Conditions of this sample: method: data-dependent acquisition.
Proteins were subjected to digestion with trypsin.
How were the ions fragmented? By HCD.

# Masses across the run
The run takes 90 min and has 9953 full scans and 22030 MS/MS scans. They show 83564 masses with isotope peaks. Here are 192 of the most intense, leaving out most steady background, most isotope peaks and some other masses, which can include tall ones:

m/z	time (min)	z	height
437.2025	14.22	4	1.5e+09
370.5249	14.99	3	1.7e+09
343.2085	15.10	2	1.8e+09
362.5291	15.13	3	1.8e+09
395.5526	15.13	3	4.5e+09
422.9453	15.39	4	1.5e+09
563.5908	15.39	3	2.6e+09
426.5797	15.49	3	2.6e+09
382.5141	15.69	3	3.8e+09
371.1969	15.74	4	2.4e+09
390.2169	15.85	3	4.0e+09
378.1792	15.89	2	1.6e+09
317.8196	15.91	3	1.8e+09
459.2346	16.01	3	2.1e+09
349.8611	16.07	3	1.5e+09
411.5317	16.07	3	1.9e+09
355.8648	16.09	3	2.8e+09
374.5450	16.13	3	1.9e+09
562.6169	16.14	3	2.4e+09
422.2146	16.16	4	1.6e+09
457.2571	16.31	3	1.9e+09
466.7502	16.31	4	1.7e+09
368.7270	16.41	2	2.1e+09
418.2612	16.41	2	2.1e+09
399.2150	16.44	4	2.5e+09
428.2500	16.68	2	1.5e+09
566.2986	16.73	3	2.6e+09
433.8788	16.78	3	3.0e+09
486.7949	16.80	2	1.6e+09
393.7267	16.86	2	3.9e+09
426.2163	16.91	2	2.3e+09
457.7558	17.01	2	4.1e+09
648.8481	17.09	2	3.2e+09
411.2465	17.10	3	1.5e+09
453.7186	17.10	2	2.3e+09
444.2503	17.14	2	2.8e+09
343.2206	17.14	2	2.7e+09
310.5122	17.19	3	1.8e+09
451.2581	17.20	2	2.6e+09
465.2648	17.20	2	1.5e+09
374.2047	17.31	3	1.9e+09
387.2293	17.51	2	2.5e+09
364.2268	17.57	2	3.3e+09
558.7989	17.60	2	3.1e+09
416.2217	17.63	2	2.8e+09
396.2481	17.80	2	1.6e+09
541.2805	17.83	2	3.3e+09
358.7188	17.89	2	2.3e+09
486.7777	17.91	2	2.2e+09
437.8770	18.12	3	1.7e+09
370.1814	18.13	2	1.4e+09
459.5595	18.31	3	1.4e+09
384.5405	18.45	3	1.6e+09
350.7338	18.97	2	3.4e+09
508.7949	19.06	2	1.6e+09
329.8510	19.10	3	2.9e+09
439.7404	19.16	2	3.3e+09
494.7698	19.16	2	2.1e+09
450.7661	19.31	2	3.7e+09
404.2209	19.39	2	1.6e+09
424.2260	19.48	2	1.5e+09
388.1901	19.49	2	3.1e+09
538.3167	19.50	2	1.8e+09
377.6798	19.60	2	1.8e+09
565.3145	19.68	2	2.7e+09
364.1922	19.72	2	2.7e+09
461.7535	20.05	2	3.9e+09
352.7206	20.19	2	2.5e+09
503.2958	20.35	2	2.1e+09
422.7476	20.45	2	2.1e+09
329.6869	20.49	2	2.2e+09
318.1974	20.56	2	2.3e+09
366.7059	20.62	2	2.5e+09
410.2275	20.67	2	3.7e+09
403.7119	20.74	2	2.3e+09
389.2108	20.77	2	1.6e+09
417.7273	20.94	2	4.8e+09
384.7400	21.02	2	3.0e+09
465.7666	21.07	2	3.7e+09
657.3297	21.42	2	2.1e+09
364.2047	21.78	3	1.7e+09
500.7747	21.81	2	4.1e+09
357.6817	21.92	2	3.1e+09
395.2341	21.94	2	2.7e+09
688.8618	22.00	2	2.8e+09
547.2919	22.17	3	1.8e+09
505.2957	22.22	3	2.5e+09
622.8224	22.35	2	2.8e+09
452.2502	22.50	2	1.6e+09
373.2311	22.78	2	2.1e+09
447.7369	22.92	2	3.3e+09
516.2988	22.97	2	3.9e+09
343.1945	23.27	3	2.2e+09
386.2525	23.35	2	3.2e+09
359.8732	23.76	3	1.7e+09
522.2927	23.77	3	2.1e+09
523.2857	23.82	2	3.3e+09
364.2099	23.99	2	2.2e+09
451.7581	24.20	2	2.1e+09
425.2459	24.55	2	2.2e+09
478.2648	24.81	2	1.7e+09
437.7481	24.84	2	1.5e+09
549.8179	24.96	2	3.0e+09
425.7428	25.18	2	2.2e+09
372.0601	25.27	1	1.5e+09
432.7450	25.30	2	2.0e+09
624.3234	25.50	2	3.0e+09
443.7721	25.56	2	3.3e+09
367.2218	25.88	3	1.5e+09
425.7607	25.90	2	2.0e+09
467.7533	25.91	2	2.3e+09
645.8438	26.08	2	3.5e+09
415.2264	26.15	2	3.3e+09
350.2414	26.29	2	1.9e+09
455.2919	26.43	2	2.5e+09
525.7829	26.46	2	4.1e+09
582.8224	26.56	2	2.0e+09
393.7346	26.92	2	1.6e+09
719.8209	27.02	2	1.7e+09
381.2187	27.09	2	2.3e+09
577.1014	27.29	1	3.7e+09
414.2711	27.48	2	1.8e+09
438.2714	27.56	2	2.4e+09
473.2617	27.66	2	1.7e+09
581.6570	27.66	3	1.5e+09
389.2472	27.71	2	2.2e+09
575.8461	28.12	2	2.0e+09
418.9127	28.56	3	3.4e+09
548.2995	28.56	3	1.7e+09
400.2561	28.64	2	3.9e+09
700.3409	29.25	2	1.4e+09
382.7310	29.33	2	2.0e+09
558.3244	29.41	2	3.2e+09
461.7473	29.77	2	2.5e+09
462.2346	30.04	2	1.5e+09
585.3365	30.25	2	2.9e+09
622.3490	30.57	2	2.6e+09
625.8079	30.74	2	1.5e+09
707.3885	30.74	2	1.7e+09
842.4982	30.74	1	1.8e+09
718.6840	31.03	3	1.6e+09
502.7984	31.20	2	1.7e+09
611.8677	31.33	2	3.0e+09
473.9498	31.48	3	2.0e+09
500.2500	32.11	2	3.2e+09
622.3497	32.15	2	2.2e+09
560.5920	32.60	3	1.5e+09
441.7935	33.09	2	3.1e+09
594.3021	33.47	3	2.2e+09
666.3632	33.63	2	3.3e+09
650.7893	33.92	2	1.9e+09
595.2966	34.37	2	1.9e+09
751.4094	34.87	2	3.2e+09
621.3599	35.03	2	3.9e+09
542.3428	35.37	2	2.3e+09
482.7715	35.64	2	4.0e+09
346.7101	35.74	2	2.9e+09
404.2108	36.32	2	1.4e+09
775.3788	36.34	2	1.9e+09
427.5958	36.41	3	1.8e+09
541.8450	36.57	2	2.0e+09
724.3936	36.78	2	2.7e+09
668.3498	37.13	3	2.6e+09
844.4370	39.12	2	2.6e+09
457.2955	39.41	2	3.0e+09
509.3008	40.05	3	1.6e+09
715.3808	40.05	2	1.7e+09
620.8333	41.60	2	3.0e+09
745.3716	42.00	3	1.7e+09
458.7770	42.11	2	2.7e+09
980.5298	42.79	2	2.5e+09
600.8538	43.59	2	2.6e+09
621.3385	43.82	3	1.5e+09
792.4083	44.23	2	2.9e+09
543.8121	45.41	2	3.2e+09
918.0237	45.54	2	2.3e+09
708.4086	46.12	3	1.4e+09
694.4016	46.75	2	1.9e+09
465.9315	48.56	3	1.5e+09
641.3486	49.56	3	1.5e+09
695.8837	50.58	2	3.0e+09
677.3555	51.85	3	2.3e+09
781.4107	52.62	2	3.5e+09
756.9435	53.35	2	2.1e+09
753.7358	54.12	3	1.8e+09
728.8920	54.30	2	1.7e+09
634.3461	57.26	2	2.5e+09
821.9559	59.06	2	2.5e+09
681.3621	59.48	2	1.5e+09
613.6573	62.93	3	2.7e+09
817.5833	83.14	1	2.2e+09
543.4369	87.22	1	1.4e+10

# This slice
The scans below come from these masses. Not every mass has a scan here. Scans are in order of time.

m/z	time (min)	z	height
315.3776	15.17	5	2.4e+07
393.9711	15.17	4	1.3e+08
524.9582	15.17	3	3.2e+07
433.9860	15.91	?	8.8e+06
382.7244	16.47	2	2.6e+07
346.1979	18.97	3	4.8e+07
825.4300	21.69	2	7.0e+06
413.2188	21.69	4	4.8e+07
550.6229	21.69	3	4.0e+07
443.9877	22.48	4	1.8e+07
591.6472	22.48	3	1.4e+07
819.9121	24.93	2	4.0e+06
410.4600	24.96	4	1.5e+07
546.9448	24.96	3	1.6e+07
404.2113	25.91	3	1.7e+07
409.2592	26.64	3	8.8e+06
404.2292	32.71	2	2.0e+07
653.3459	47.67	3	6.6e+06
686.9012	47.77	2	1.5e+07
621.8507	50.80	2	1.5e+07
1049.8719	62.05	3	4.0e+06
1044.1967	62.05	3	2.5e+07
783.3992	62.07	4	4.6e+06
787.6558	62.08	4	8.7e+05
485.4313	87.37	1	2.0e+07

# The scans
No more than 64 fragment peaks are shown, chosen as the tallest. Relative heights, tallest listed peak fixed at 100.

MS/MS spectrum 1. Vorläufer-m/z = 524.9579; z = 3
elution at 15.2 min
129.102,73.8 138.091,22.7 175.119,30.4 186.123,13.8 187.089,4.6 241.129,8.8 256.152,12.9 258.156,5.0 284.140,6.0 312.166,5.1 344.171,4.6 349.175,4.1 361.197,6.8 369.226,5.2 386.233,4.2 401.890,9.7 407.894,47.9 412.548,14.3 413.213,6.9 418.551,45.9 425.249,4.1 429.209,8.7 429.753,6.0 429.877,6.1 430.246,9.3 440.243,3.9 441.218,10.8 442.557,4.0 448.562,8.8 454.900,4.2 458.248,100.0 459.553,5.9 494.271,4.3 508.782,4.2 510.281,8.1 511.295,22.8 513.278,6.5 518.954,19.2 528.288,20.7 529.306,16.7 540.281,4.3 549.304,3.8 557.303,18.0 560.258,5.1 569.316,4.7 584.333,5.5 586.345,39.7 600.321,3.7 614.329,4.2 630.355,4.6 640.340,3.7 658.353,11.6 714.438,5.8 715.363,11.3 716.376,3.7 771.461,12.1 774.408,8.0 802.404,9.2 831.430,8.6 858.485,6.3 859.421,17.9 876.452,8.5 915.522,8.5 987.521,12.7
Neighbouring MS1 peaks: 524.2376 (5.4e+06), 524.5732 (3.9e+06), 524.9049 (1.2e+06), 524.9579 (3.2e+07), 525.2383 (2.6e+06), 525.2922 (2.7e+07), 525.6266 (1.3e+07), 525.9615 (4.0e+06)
Top hit: TRAEVTGSGKKPWR (prob. 99%)
Marked peaks: y1 175.119 | y2 361.197 | y3 458.248 | y4 586.345 | y5 714.438 | y6 771.461 | y6^2 386.233 | y7 858.485 | y7^2 429.753 | y8 915.522 | y9^2 508.782 | b2 258.156 | b5 557.303 | b6 658.353 | b7 715.363 | b8 802.404 | b9 859.421 | b10 987.521 | b10^2 494.271 | y2-NH3 344.171 | y3-H2O 440.243 | y4-NH3 569.316 | y11-NH3^2 614.329 | b2-NH3 241.129 | b3-NH3 312.166 | b5-NH3 540.281 | b6-H2O 640.340 | b11-H2O^2 549.304 | a5 529.306 | a6 630.355 | a8 774.408 | a9 831.430 | precursor-H2O^3 518.954 | int. GK 186.123 | int. PW 284.140

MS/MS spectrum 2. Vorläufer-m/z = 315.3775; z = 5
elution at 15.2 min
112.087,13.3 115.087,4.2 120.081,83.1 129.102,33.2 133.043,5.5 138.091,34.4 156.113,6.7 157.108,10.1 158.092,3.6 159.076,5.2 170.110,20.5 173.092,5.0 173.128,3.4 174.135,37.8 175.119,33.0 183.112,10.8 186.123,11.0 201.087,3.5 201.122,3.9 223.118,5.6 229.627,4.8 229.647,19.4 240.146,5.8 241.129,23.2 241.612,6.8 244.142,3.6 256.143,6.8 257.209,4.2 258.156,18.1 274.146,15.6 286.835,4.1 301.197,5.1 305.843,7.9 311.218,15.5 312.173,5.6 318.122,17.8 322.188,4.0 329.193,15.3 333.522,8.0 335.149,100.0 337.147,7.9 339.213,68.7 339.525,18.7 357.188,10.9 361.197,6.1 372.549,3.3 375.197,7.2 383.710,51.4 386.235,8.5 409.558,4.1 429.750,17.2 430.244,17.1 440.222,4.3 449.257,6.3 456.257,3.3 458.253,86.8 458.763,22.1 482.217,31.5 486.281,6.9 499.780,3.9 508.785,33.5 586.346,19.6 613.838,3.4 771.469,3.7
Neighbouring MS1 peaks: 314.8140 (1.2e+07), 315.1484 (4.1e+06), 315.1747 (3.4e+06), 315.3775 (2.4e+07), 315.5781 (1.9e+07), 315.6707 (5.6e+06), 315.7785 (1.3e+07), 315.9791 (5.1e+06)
The same neutral mass as scan 1, at another charge and at about the same time. The peaks in common include that scan's y1, y2, y3, y4, y6, y6^2, y7^2 and y9^2.
Top hit: TRAEVTGSGKKPWR (prob. 99%)
Marked peaks: y1 175.119 | y2 361.197 | y3 458.253 | y3^2 229.627 | y4 586.346 | y6 771.469 | y6^2 386.235 | y7^2 429.750 | y7^3 286.835 | y8^3 305.843 | y9^2 508.785 | y9^3 339.525 | b2 258.156 | b3 329.193 | y1-H2O 157.108 | y1-NH3 158.092 | y8-H2O^2 449.257 | y9-H2O^2 499.780 | y11-H2O^2 613.838 | b2-H2O 240.146 | b2-NH3 241.129 | b4-H2O 440.222 | a3 301.197 | int. RAE 357.188 | int. RAEV 456.257 | Imm-R-NH3 112.087

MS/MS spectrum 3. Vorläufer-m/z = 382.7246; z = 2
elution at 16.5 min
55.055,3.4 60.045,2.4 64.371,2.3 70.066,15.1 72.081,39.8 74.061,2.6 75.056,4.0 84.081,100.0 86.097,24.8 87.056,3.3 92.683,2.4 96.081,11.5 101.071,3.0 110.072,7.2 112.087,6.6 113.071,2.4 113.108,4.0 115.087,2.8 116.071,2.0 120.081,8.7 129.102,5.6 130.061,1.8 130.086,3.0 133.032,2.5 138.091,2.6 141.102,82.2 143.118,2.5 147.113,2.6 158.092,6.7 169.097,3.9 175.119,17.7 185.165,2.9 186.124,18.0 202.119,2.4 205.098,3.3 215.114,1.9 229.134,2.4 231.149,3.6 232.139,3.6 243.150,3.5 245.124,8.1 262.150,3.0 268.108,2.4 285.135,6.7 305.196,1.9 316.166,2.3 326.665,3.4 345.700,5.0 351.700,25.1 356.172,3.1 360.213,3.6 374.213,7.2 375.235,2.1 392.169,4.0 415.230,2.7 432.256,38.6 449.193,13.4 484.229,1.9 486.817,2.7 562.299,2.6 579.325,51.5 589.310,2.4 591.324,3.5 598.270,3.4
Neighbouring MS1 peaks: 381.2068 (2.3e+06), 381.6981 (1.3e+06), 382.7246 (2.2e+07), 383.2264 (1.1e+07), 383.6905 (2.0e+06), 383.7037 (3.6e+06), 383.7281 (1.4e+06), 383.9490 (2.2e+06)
Top hit: GKFGLSR (prob. 99%)
Marked peaks: y1 175.119 | y2 262.150 | y3 375.235 | y4 432.256 | y5 579.325 | b2 186.124 | y1-NH3 158.092 | y2-NH3 245.124 | y4-NH3 415.230 | y5-NH3 562.299 | y6-NH3^2 345.700 | b2-NH3 169.097 | b3-NH3 316.166 | b5-H2O^2 243.150 | a3 305.196 | precursor-NH3^2 374.213 | Imm-S 60.045 | Imm-K-NH3 84.081 | Imm-L/I 86.097 | Imm-R-NH3 112.087 | Imm-F 120.081

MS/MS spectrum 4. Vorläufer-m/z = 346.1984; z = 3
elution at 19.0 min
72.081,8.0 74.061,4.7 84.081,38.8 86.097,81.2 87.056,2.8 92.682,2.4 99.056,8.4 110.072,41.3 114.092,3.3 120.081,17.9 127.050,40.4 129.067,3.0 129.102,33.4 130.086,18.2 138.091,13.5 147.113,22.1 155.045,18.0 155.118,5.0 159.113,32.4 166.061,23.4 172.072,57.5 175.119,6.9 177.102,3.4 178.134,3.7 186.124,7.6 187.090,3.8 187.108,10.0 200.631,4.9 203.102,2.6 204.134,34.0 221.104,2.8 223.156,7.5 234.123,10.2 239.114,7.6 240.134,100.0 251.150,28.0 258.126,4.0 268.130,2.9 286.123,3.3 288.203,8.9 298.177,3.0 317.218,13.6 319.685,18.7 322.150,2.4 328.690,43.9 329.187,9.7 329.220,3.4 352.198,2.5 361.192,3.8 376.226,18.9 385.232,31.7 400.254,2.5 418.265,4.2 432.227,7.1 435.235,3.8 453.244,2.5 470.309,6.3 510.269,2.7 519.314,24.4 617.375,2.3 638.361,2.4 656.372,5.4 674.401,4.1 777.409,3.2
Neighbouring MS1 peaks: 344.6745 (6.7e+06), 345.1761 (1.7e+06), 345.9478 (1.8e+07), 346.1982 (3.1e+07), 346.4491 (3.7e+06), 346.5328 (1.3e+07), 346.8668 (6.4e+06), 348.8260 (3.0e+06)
Top hit: N(-17.03)GIIHTTIGK (prob. 60%)
Marked peaks: y1 147.113 | y1^2 74.061 | y2 204.134 | y3 317.218 | y3^2 159.113 | y4 418.265 | y5 519.314 | y6 656.372 | y6^2 328.690 | y7^2 385.232 | b2 155.045 | b3 268.130 | y1-H2O 129.102 | y1-NH3 130.086 | y2-H2O 186.124 | y2-NH3 187.108 | y4-H2O 400.254 | y4-H2O^2 200.631 | y6-H2O 638.361 | y6-H2O^2 319.685 | y7-H2O^2 376.226 | a2 127.050 | a3 240.134 | int. TT 203.102 | int. HT-H2O 221.104 | int. IH-CO 223.156 | int. HT 239.114 | int. IH 251.150 | int. IHT 352.198 | int. IHTT 453.244 | Imm-K-NH3 84.081 | Imm-L/I 86.097 | Imm-H 110.072

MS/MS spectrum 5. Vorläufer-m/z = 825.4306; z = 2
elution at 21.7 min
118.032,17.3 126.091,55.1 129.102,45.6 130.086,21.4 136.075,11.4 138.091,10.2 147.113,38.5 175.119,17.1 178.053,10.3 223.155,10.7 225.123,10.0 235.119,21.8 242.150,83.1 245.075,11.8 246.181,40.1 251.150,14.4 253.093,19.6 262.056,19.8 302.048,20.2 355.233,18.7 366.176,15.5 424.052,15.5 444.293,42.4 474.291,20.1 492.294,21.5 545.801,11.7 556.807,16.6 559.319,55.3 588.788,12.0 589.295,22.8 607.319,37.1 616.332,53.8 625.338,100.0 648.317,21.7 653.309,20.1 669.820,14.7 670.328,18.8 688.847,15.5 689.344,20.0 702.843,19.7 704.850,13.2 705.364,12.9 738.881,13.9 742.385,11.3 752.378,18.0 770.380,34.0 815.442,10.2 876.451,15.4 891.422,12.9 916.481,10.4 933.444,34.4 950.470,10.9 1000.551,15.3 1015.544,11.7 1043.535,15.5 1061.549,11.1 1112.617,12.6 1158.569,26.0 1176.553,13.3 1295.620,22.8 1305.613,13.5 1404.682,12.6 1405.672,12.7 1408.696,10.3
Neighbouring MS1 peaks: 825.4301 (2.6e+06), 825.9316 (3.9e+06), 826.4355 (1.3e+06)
Top hit: (+42.01)-AKLHDYYKDEVVK (prob. 99%)
Marked peaks: y1 147.113 | y2 246.181 | y4 474.291 | y8 1043.535 | y9 1158.569 | y10 1295.620 | y10^2 648.317 | y11 1408.696 | b2 242.150 | b3 355.233 | b4 492.294 | b5 607.319 | b6 770.380 | b7 933.444 | b8 1061.549 | b9^2 588.788 | b10 1305.613 | b10^2 653.309 | b11 1404.682 | b11^2 702.843 | b12^2 752.378 | y1-H2O 129.102 | y1-NH3 130.086 | b2-NH3 225.123 | a6 742.385 | int. LH-CO 223.155 | int. DE 245.075 | int. LH 251.150 | int. HD 253.093 | int. LHD 366.176 | Imm-Y 136.075

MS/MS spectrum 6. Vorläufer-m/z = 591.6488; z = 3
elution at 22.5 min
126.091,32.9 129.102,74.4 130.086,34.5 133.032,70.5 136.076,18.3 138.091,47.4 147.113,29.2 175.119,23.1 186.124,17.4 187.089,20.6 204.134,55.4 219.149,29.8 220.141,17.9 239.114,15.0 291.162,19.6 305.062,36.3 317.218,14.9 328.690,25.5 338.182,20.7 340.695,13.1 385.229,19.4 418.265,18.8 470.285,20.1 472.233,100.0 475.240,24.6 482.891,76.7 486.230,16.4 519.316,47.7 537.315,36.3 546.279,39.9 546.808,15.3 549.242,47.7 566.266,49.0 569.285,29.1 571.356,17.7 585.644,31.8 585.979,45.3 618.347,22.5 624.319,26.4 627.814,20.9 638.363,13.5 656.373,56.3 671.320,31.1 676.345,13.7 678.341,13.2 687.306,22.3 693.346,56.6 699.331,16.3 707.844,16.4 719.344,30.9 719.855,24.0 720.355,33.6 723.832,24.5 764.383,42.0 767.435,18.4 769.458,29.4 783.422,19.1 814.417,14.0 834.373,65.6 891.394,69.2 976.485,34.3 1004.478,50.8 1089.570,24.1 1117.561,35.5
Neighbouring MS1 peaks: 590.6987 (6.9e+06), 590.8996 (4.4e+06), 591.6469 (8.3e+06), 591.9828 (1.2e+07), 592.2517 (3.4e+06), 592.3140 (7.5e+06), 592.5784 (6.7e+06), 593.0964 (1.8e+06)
Top hit: YRNDK(+43.01)NGIIHTTIGK (prob. 90%)
Marked peaks: y1 147.113 | y2 204.134 | y3 317.218 | y4 418.265 | y5 519.316 | y6 656.373 | y6^2 328.690 | y7 769.458 | y7^2 385.229 | y9^2 470.285 | b4 549.242 | b5 720.355 | b6 834.373 | b7 891.394 | b8 1004.478 | b9 1117.561 | b10^2 627.814 | b11^2 678.341 | y1-H2O 129.102 | y1-NH3 130.086 | y2-H2O 186.124 | y6-H2O 638.363 | b12-H2O^2 719.855 | precursor-H2O^3 585.644 | precursor-NH3^3 585.979 | Imm-Y 136.076

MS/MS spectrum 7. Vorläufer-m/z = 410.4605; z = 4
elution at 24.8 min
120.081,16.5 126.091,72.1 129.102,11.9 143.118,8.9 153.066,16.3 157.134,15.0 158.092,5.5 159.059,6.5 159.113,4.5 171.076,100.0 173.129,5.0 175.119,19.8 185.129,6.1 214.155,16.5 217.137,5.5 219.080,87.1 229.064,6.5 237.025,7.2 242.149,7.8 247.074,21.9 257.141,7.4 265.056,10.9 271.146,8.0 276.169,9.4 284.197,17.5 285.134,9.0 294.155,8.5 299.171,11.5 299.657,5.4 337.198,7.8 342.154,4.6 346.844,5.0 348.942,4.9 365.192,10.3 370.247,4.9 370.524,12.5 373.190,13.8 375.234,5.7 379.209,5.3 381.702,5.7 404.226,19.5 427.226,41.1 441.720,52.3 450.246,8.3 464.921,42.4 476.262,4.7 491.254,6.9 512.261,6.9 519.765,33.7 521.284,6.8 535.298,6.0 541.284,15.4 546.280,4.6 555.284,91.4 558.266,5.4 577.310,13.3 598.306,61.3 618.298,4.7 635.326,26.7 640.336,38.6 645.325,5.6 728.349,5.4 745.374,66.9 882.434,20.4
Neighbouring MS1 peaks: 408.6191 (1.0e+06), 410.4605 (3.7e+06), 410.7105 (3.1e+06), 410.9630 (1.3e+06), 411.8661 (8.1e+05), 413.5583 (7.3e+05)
Top hit: DMLK(+42.01)AGVHFGHQTR (prob. 90%)
Marked peaks: y1 175.119 | y2 276.169 | y3 404.226 | y4 541.284 | y4^2 271.146 | y5 598.306 | y5^2 299.657 | y6 745.374 | y6^2 373.190 | y7 882.434 | y7^2 441.720 | y8^2 491.254 | y9^2 519.765 | y9^3 346.844 | y10^2 555.284 | y10^3 370.524 | y11^2 640.336 | y11^3 427.226 | y12^3 464.921 | y12^4 348.942 | y13^4 381.702 | b2 247.074 | b11^2 618.298 | y1-NH3 158.092 | y6-NH3 728.349 | y10-H2O^2 546.280 | b2-H2O 229.064 | a2 219.080 | int. K(+42.01)A-CO 214.155 | int. K(+42.01)A 242.149 | int. HF-CO 257.141 | int. LK(+42.01) 284.197 | int. HF 285.134 | int. GVH 294.155 | int. K(+42.01)AG 299.171 | int. HFG 342.154 | int. AGVH 365.192 | Imm-F 120.081 | Imm-K(ac)-NH3 126.091 | Imm-K(ac) 143.118

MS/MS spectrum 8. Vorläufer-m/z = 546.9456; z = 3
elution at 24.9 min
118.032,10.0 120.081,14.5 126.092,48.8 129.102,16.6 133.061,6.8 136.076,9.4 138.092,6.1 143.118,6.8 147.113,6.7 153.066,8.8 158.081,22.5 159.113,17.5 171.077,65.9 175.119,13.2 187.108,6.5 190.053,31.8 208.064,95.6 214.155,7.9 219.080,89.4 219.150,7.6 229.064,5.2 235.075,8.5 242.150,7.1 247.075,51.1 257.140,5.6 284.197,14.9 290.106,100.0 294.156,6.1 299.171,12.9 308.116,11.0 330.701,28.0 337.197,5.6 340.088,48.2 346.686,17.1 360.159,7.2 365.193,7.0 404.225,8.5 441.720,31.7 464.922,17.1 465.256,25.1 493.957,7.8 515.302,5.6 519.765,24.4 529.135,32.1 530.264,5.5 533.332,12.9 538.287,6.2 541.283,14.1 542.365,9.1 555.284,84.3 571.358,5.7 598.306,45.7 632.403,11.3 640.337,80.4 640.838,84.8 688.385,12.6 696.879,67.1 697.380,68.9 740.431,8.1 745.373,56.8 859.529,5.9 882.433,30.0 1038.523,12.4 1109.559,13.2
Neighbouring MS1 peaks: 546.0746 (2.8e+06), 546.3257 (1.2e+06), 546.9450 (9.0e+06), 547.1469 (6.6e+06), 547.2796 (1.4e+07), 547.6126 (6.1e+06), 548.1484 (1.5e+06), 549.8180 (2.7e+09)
The same neutral mass as scan 7, at another charge and at about the same time. The peaks in common include scan 7's y5, y6, y7, y7^2, y9^2, y10^2, y11^2 and y12^3.
Top hit: DMLK(+42.01)AGVHFGHQTR (prob. 90%)
Marked peaks: y1 175.119 | y3 404.225 | y4 541.283 | y5 598.306 | y6 745.373 | y7 882.433 | y7^2 441.720 | y9 1038.523 | y9^2 519.765 | y10 1109.559 | y10^2 555.284 | y11^2 640.337 | y12^2 696.879 | y12^3 464.922 | b2 247.075 | b3 360.159 | b4 530.264 | b2-H2O 229.064 | a2 219.080 | int. K(+42.01)A-CO 214.155 | int. K(+42.01)A 242.150 | int. LK(+42.01) 284.197 | int. GVH 294.156 | int. K(+42.01)AG 299.171 | int. AGVH 365.193 | Imm-F 120.081 | Imm-K(ac)-NH3 126.092 | Imm-K(ac) 143.118 | y12^3 M+1 465.256 | y11^2 M+1 640.838 | y12^2 M+1 697.380

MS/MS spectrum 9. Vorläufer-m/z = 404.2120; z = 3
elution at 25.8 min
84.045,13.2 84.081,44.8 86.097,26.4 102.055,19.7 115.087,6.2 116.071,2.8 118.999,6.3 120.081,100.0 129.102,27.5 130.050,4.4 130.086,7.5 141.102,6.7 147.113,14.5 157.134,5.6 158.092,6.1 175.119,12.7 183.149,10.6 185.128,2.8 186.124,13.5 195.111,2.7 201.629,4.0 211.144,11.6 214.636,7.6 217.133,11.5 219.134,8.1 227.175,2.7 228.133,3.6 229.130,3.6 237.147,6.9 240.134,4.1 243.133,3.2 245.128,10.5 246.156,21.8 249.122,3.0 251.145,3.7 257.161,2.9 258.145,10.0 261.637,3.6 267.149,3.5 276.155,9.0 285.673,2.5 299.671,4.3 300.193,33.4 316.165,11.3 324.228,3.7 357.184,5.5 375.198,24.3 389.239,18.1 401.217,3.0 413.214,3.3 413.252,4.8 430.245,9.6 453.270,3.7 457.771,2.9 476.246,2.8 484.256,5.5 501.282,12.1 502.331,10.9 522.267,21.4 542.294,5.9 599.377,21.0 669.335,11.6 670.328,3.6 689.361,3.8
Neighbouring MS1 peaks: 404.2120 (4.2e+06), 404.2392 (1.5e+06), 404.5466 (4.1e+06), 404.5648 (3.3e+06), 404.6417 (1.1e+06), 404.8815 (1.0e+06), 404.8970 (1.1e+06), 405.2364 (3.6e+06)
Top hit: K(+57.02)NIEFFEAR (prob. 50%); alternatively (+57.02)-KNIEFFEAR (prob. 20%); alternatively KNIE(+57.02)FFEAR (prob. 5%)
Localization is not certain.
Marked peaks under the best match: y1 175.119 | y2 246.156 | y3 375.198 | y4 522.267 | y4^2 261.637 | y5 669.335 | b3 413.252 | b4 542.294 | b5 689.361 | y1-NH3 158.092 | y2-NH3 229.130 | y3-H2O 357.184 | Imm-E-H2O 84.045 | Imm-L/I 86.097 | Imm-E 102.055 | Imm-F 120.081

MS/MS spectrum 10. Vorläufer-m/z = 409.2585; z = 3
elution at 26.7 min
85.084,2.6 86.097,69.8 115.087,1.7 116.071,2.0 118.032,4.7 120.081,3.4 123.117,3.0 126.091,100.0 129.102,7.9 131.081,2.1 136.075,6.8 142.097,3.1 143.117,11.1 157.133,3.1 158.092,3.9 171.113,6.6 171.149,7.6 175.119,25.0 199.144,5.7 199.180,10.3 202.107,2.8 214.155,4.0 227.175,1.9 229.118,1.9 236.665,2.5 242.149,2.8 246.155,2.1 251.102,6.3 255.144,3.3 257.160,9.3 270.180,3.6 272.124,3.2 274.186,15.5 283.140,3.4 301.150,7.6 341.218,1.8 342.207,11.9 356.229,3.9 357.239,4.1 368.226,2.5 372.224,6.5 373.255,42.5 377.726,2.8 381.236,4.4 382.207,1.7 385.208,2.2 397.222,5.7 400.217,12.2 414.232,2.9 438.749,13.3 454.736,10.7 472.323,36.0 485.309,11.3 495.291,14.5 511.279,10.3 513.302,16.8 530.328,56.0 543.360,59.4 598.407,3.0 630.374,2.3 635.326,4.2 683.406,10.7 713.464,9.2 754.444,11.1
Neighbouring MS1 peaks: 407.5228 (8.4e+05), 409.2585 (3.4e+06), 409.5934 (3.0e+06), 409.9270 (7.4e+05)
Top hit: KGDVLK(+42.01)AVVVR (prob. 90%)
Marked peaks: y1 175.119 | y2 274.186 | y3 373.255 | y4 472.323 | y4^2 236.665 | y5 543.360 | y6 713.464 | y6^2 357.239 | b3 301.150 | b4 400.217 | b5 513.302 | b6 683.406 | b6^2 342.207 | b7 754.444 | b7^2 377.726 | y1-NH3 158.092 | y3-NH3 356.229 | b3-H2O 283.140 | b4-H2O 382.207 | b5-H2O 495.291 | a4 372.224 | a5 485.309 | int. AV 171.113 | int. VV-CO 171.149 | int. VV 199.144 | int. K(+42.01)A-CO 214.155 | int. K(+42.01)A 242.149 | int. AVV 270.180 | int. GDV 272.124 | int. K(+42.01)AV 341.218 | int. GDVL 385.208 | Imm-L/I 86.097 | Imm-K(ac)-NH3 126.091 | Imm-K(ac) 143.117

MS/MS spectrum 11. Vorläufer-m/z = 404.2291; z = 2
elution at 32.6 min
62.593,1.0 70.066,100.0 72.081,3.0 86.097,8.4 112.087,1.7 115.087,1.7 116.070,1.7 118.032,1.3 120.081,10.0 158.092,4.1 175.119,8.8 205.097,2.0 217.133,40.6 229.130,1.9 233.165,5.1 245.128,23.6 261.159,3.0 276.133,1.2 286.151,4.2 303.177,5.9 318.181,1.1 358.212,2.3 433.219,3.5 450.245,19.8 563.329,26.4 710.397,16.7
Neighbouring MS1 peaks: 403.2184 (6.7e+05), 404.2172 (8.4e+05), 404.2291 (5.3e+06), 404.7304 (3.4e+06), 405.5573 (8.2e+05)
Top hit: PFIFGAR (prob. 99%)
Marked peaks: y1 175.119 | y3 303.177 | y4 450.245 | y5 563.329 | y6 710.397 | b2 245.128 | b3 358.212 | y1-NH3 158.092 | y2-NH3 229.130 | y3-NH3 286.151 | y4-NH3 433.219 | a2 217.133 | int. FG 205.097 | int. FI-CO 233.165 | int. FI 261.159 | int. FGA 276.133 | int. IFG 318.181 | Imm-P 70.066 | Imm-L/I 86.097 | Imm-R-NH3 112.087 | Imm-F 120.081

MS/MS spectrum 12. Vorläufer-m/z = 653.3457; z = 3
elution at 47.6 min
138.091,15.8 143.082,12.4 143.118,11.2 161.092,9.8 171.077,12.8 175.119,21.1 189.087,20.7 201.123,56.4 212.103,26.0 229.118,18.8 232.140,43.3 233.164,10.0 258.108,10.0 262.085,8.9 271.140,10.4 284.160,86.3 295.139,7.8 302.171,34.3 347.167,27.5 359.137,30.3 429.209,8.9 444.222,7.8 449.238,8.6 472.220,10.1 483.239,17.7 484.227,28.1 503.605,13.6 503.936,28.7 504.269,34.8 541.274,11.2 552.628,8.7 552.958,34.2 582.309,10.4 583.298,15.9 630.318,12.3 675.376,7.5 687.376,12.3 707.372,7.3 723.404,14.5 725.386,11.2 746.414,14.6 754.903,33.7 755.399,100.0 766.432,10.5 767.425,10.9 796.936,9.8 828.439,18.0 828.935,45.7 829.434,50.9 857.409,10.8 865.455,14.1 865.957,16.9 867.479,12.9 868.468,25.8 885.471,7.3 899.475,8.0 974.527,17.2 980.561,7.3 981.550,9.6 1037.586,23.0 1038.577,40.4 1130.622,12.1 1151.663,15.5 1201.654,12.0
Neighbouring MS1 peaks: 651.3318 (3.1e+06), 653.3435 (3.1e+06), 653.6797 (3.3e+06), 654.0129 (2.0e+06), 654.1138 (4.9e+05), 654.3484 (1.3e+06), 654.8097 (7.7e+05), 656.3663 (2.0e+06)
Top hit: STIFPNM(+15.99)IGLTIAVHNGR picked at isotope +1 (prob. 90%)
Marked peaks: y1 175.119 | y2 232.140 | y4 483.239 | y5 582.309 | y7 766.432 | y8 867.479 | y9 980.561 | y10 1037.586 | y14^2 754.903 | y15^2 828.439 | y15^3 552.628 | b2 189.087 | b3 302.171 | b4 449.238 | b2-H2O 171.077 | b3-H2O 284.160 | a2 161.092 | int. PNM(+15.99) 359.137 | int. PNM(+15.99)I 472.220 | y15^3 M+1 552.958 | y14^2 M+1 755.399 | y15^2 M+1 828.935 | y15^2 M+2 829.434

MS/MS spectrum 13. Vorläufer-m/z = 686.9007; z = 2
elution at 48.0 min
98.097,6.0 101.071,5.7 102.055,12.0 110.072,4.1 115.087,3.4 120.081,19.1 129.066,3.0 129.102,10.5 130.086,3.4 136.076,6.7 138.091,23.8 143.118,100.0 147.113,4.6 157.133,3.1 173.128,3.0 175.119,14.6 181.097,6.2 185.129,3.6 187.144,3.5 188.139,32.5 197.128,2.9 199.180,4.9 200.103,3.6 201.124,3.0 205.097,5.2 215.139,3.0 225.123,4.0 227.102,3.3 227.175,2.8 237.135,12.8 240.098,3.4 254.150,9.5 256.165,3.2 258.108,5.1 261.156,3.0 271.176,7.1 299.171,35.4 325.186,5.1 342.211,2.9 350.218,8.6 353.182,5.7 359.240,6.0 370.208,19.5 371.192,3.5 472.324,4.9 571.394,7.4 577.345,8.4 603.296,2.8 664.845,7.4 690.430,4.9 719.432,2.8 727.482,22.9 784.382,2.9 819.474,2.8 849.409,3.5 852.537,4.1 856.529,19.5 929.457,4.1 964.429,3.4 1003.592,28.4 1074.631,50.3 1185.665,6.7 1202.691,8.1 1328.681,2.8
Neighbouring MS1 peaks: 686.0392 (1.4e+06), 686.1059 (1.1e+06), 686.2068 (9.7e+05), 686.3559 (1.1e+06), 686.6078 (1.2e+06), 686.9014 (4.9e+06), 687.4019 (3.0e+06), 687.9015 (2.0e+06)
Top hit: (+57.02)-LQAFEGVVIAIR (prob. 85%)
Marked peaks: y1 175.119 | y3 359.240 | y4 472.324 | y5 571.394 | y7 727.482 | y8 856.529 | y9 1003.592 | y10 1074.631 | y11 1202.691 | b2 299.171 | b3 370.208 | y11-NH3 1185.665 | b3-NH3 353.182 | a1 143.118 | a2 271.176 | a3 342.211 | int. IA-CO 157.133 | int. IA 185.129 | int. QA 200.103 | int. GVV 256.165 | Imm-Q 101.071 | Imm-E 102.055 | Imm-F 120.081

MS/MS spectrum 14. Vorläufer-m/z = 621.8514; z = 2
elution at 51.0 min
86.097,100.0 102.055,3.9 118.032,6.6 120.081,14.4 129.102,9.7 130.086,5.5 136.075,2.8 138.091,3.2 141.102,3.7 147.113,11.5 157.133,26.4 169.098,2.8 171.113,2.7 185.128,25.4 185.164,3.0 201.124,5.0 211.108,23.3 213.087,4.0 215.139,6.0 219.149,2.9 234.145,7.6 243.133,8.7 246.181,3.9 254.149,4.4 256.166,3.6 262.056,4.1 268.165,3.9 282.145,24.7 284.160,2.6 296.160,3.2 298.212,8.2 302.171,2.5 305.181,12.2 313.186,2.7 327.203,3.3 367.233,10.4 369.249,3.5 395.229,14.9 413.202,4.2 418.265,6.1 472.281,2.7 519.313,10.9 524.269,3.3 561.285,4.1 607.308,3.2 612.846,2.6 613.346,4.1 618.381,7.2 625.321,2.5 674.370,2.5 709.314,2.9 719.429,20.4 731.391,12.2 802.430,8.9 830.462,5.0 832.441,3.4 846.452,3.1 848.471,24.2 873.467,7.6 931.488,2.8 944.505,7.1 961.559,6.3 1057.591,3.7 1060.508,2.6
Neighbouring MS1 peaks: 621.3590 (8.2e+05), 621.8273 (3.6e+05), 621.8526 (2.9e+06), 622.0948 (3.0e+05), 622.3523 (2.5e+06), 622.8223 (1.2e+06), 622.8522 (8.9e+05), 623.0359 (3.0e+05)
Top hit: IN(-17.03)ALETVTIASK (prob. 75%)
Marked peaks: y1 147.113 | y2 234.145 | y3 305.181 | y4 418.265 | y5 519.313 | y6 618.381 | y7 719.429 | y8 848.471 | y9 961.559 | b2 211.108 | b3 282.145 | b4 395.229 | b5 524.269 | b6 625.321 | y1-H2O 129.102 | y1-NH3 130.086 | y8-H2O 830.462 | y9-H2O^2 472.281 | b6-H2O 607.308 | a3 254.149 | a4 367.233 | precursor-H2O^2 612.846 | int. AL-CO 157.133 | int. AL 185.128 | int. TV 201.124 | int. TI 215.139 | int. LE 243.133 | int. TVT-H2O 284.160 | int. TVT 302.171 | Imm-L/I 86.097 | Imm-E 102.055

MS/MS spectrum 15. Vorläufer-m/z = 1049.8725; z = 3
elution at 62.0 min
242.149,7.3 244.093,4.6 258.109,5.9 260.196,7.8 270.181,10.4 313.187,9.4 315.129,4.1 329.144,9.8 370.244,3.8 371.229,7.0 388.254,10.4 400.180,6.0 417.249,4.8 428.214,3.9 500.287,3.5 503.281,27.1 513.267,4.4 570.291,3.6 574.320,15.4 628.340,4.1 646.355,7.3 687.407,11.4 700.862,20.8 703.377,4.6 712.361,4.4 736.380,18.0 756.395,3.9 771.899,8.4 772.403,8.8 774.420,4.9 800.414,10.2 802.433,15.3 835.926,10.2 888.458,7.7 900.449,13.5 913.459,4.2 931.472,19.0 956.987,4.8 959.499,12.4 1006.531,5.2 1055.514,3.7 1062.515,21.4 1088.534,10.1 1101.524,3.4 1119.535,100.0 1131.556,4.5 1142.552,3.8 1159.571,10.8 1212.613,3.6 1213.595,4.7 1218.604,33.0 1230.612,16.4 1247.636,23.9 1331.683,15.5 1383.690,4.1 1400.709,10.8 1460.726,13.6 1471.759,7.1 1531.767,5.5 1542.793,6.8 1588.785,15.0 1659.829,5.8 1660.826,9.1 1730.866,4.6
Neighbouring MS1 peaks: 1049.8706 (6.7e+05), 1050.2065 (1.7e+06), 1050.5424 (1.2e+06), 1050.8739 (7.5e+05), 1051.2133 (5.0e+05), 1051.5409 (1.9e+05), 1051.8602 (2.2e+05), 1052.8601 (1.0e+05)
Top hit: VAVFTQGANAEAAK(+42.01)AAGAELVGM(+15.99)EDLADQIK picked at isotope +1 (prob. 90%)
Marked peaks: y2 260.196 | y3 388.254 | y4 503.281 | y5 574.320 | y6 687.407 | y7 802.433 | y8 931.472 | b3 270.181 | b4 417.249 | b6 646.355 | b7 703.377 | b8 774.420 | b9 888.458 | b10 959.499 | b11 1088.534 | b12 1159.571 | b13 1230.612 | b14 1400.709 | b14^2 700.862 | b15 1471.759 | b15^2 736.380 | b16 1542.793 | b16^2 771.899 | b17^2 800.414 | b18^2 835.926 | b19^2 900.449 | b20^2 956.987 | b21^2 1006.531 | y3-H2O 370.244 | y3-NH3 371.229 | y8-H2O 913.459 | b5-H2O 500.287 | b6-H2O 628.340 | b8-H2O 756.395 | b12-NH3 1142.552 | b13-H2O 1212.613 | b13-NH3 1213.595 | b14-NH3 1383.690 | int. AK(+42.01) 242.149 | int. DQ 244.093 | int. GAE 258.109 | int. AAK(+42.01) 313.187 | int. NAE 315.129 | int. AGAE 329.144 | int. LADQ 428.214 | b16^2 M+1 772.403

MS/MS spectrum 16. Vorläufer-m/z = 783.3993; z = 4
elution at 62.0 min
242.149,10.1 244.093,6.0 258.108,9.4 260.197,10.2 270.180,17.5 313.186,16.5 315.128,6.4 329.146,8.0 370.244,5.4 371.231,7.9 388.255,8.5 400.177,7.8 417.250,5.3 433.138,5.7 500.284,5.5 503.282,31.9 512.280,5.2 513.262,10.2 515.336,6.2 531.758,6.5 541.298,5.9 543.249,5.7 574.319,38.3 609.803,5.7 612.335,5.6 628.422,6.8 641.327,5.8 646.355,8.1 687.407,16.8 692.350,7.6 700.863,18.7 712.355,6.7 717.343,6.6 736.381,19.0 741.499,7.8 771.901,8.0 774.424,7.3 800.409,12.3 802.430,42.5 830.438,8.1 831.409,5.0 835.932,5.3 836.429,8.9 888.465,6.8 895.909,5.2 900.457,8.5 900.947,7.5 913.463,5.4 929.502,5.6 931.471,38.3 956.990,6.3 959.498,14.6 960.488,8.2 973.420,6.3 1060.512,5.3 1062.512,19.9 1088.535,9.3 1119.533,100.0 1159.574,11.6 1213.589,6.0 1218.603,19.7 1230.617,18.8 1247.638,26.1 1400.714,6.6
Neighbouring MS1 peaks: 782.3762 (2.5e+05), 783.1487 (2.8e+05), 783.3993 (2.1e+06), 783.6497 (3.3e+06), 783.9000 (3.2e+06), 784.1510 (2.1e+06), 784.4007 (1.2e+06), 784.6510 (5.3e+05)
Top hit: VAVFTQGANAEAAK(+42.01)AAGAELVGMEDLADQIK (prob. 90%)
Marked peaks: y2 260.197 | y3 388.255 | y4 503.282 | y5 574.319 | y6 687.407 | y7 802.430 | y8 931.471 | y9 1062.512 | y9^2 531.758 | y10 1119.533 | y11 1218.603 | y11^2 609.803 | b3 270.180 | b4 417.250 | b6 646.355 | b9 888.465 | b10 959.498 | b11 1088.535 | b12 1159.574 | b13 1230.617 | b14 1400.714 | b14^2 700.863 | b15^2 736.381 | b16^2 771.901 | b17^2 800.409 | b18^2 835.932 | b19^2 900.457 | b20^2 956.990 | y3-H2O 370.244 | y3-NH3 371.231 | y8-H2O 913.463 | b5-H2O 500.284 | b13-NH3 1213.589 | b14-NH3^2 692.350 | int. AK(+42.01) 242.149 | int. DQ 244.093 | int. GAE 258.108 | int. AAK(+42.01) 313.186 | int. NAE 315.128 | int. AGAE 329.146 | int. GMED 433.138 | b18^2 M+1 836.429

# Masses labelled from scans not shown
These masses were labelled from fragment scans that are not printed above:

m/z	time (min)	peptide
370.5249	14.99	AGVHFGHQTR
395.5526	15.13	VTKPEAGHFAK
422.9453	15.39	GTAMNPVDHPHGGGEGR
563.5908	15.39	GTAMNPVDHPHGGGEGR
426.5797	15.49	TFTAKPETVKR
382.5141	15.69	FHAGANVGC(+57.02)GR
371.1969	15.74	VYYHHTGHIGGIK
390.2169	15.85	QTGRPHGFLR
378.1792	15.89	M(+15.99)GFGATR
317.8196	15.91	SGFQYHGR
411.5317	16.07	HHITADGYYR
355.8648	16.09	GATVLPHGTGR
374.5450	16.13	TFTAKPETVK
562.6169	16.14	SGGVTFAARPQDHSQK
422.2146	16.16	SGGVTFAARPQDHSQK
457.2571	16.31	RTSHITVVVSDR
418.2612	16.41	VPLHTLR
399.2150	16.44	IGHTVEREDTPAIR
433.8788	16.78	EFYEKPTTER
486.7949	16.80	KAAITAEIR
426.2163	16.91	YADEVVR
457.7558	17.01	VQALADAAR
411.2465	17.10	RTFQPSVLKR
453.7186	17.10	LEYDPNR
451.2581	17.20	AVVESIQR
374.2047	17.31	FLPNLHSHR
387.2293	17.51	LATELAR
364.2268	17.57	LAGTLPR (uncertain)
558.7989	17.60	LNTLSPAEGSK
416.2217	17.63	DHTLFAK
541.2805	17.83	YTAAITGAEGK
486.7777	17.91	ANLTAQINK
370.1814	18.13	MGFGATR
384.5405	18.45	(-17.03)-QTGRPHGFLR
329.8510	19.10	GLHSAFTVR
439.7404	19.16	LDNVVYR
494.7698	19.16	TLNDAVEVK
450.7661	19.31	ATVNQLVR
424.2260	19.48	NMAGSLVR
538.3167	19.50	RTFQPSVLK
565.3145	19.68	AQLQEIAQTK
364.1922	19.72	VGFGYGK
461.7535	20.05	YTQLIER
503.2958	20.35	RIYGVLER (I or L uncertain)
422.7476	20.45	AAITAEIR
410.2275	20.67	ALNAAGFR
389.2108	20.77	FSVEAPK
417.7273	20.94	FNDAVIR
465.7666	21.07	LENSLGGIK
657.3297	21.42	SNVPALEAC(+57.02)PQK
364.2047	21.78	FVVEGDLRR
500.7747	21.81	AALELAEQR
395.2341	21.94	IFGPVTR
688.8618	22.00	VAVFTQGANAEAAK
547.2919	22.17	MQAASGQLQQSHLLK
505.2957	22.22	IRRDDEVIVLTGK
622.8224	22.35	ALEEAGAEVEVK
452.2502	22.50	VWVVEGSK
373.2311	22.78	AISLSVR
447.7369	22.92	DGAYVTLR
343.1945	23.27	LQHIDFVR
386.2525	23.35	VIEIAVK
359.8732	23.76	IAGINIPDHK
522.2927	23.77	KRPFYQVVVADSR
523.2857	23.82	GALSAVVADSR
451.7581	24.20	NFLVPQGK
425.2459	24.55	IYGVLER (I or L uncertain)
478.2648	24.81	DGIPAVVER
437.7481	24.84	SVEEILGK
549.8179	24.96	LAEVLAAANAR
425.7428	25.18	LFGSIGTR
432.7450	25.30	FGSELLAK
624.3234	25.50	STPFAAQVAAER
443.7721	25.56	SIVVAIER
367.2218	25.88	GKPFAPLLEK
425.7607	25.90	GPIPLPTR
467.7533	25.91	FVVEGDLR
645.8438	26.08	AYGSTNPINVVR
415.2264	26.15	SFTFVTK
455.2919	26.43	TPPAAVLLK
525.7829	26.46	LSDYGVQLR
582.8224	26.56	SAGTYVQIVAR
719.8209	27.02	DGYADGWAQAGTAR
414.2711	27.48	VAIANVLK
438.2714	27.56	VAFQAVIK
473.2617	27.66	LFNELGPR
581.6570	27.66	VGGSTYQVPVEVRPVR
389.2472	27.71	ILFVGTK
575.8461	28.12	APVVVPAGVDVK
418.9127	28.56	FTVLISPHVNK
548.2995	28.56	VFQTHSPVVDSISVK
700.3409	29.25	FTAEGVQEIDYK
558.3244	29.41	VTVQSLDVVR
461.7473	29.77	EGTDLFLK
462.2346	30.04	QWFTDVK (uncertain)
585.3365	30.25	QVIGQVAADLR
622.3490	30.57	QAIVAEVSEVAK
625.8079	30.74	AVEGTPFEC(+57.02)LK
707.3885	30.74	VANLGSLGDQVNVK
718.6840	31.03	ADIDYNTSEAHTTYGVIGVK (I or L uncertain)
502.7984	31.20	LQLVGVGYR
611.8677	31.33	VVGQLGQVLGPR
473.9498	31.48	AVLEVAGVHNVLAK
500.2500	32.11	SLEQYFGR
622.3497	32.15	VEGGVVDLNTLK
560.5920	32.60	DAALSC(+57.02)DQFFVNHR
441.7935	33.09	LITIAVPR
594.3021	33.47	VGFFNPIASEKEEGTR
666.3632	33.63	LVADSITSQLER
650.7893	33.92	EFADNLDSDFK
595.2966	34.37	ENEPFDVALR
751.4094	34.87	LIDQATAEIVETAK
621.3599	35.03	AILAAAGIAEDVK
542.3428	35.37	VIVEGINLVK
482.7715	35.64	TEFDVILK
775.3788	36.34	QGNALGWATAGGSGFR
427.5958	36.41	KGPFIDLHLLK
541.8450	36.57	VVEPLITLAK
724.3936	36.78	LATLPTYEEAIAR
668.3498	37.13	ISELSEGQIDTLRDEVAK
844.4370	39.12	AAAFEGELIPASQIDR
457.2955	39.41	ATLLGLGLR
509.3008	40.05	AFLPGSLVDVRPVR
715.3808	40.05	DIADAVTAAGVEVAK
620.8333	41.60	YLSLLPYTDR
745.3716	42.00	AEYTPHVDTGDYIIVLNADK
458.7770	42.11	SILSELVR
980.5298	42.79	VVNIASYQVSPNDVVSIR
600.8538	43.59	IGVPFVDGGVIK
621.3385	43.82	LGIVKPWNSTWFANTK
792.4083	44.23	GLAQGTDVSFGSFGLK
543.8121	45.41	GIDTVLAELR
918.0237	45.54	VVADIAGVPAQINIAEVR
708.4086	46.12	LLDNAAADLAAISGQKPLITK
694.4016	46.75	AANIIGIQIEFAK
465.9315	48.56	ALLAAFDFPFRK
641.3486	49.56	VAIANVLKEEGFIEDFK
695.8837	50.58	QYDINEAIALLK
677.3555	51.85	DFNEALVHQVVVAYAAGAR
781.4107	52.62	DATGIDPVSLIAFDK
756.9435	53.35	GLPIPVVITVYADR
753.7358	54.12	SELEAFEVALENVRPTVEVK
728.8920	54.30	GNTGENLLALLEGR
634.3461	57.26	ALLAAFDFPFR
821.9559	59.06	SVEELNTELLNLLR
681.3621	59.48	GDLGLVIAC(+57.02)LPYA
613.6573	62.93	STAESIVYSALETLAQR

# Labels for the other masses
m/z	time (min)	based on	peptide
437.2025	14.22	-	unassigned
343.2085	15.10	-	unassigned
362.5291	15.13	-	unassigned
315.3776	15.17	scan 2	TRAEVTGSGKKPWR
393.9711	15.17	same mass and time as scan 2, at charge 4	TRAEVTGSGKKPWR
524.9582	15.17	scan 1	TRAEVTGSGKKPWR
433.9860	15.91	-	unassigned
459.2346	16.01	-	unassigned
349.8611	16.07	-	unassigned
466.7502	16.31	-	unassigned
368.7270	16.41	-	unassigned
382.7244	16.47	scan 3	GKFGLSR
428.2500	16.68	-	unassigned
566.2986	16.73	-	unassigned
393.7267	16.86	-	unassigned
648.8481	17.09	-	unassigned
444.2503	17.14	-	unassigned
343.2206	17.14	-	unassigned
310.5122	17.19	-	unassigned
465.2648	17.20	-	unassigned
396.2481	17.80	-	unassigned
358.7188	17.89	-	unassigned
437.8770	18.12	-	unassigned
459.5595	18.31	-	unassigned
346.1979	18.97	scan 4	N(-17.03)GIIHTTIGK (uncertain)
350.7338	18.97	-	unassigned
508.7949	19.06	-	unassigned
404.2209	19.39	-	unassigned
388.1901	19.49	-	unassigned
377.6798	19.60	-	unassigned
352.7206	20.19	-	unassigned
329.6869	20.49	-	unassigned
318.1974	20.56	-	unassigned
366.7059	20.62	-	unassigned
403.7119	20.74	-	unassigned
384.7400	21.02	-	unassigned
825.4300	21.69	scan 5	(+42.01)-AKLHDYYKDEVVK
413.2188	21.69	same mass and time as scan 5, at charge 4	(+42.01)-AKLHDYYKDEVVK
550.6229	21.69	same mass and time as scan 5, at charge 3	(+42.01)-AKLHDYYKDEVVK
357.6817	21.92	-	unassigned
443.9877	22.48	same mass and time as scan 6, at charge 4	YRNDK(+43.01)NGIIHTTIGK
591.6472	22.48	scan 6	YRNDK(+43.01)NGIIHTTIGK
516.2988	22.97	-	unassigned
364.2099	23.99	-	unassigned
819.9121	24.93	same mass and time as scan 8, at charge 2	DMLK(+42.01)AGVHFGHQTR
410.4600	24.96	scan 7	DMLK(+42.01)AGVHFGHQTR
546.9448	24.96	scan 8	DMLK(+42.01)AGVHFGHQTR
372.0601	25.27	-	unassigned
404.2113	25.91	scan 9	K(+57.02)NIEFFEAR (only a guess)
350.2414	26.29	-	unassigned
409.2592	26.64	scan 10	KGDVLK(+42.01)AVVVR
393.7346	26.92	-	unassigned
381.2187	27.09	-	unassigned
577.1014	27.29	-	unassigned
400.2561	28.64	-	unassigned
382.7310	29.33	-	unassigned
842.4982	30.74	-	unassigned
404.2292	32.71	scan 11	PFIFGAR
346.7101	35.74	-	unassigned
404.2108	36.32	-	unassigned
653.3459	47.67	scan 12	STIFPNM(+15.99)IGLTIAVHNGR picked at isotope +1
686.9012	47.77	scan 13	(+57.02)-LQAFEGVVIAIR
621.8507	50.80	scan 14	IN(-17.03)ALETVTIASK (uncertain)
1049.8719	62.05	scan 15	VAVFTQGANAEAAK(+42.01)AAGAELVGM(+15.99)EDLADQIK picked at isotope +1
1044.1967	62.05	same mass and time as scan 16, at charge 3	VAVFTQGANAEAAK(+42.01)AAGAELVGMEDLADQIK
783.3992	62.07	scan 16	VAVFTQGANAEAAK(+42.01)AAGAELVGMEDLADQIK
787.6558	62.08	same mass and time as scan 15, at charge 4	VAVFTQGANAEAAK(+42.01)AAGAELVGM(+15.99)EDLADQIK picked at isotope +1
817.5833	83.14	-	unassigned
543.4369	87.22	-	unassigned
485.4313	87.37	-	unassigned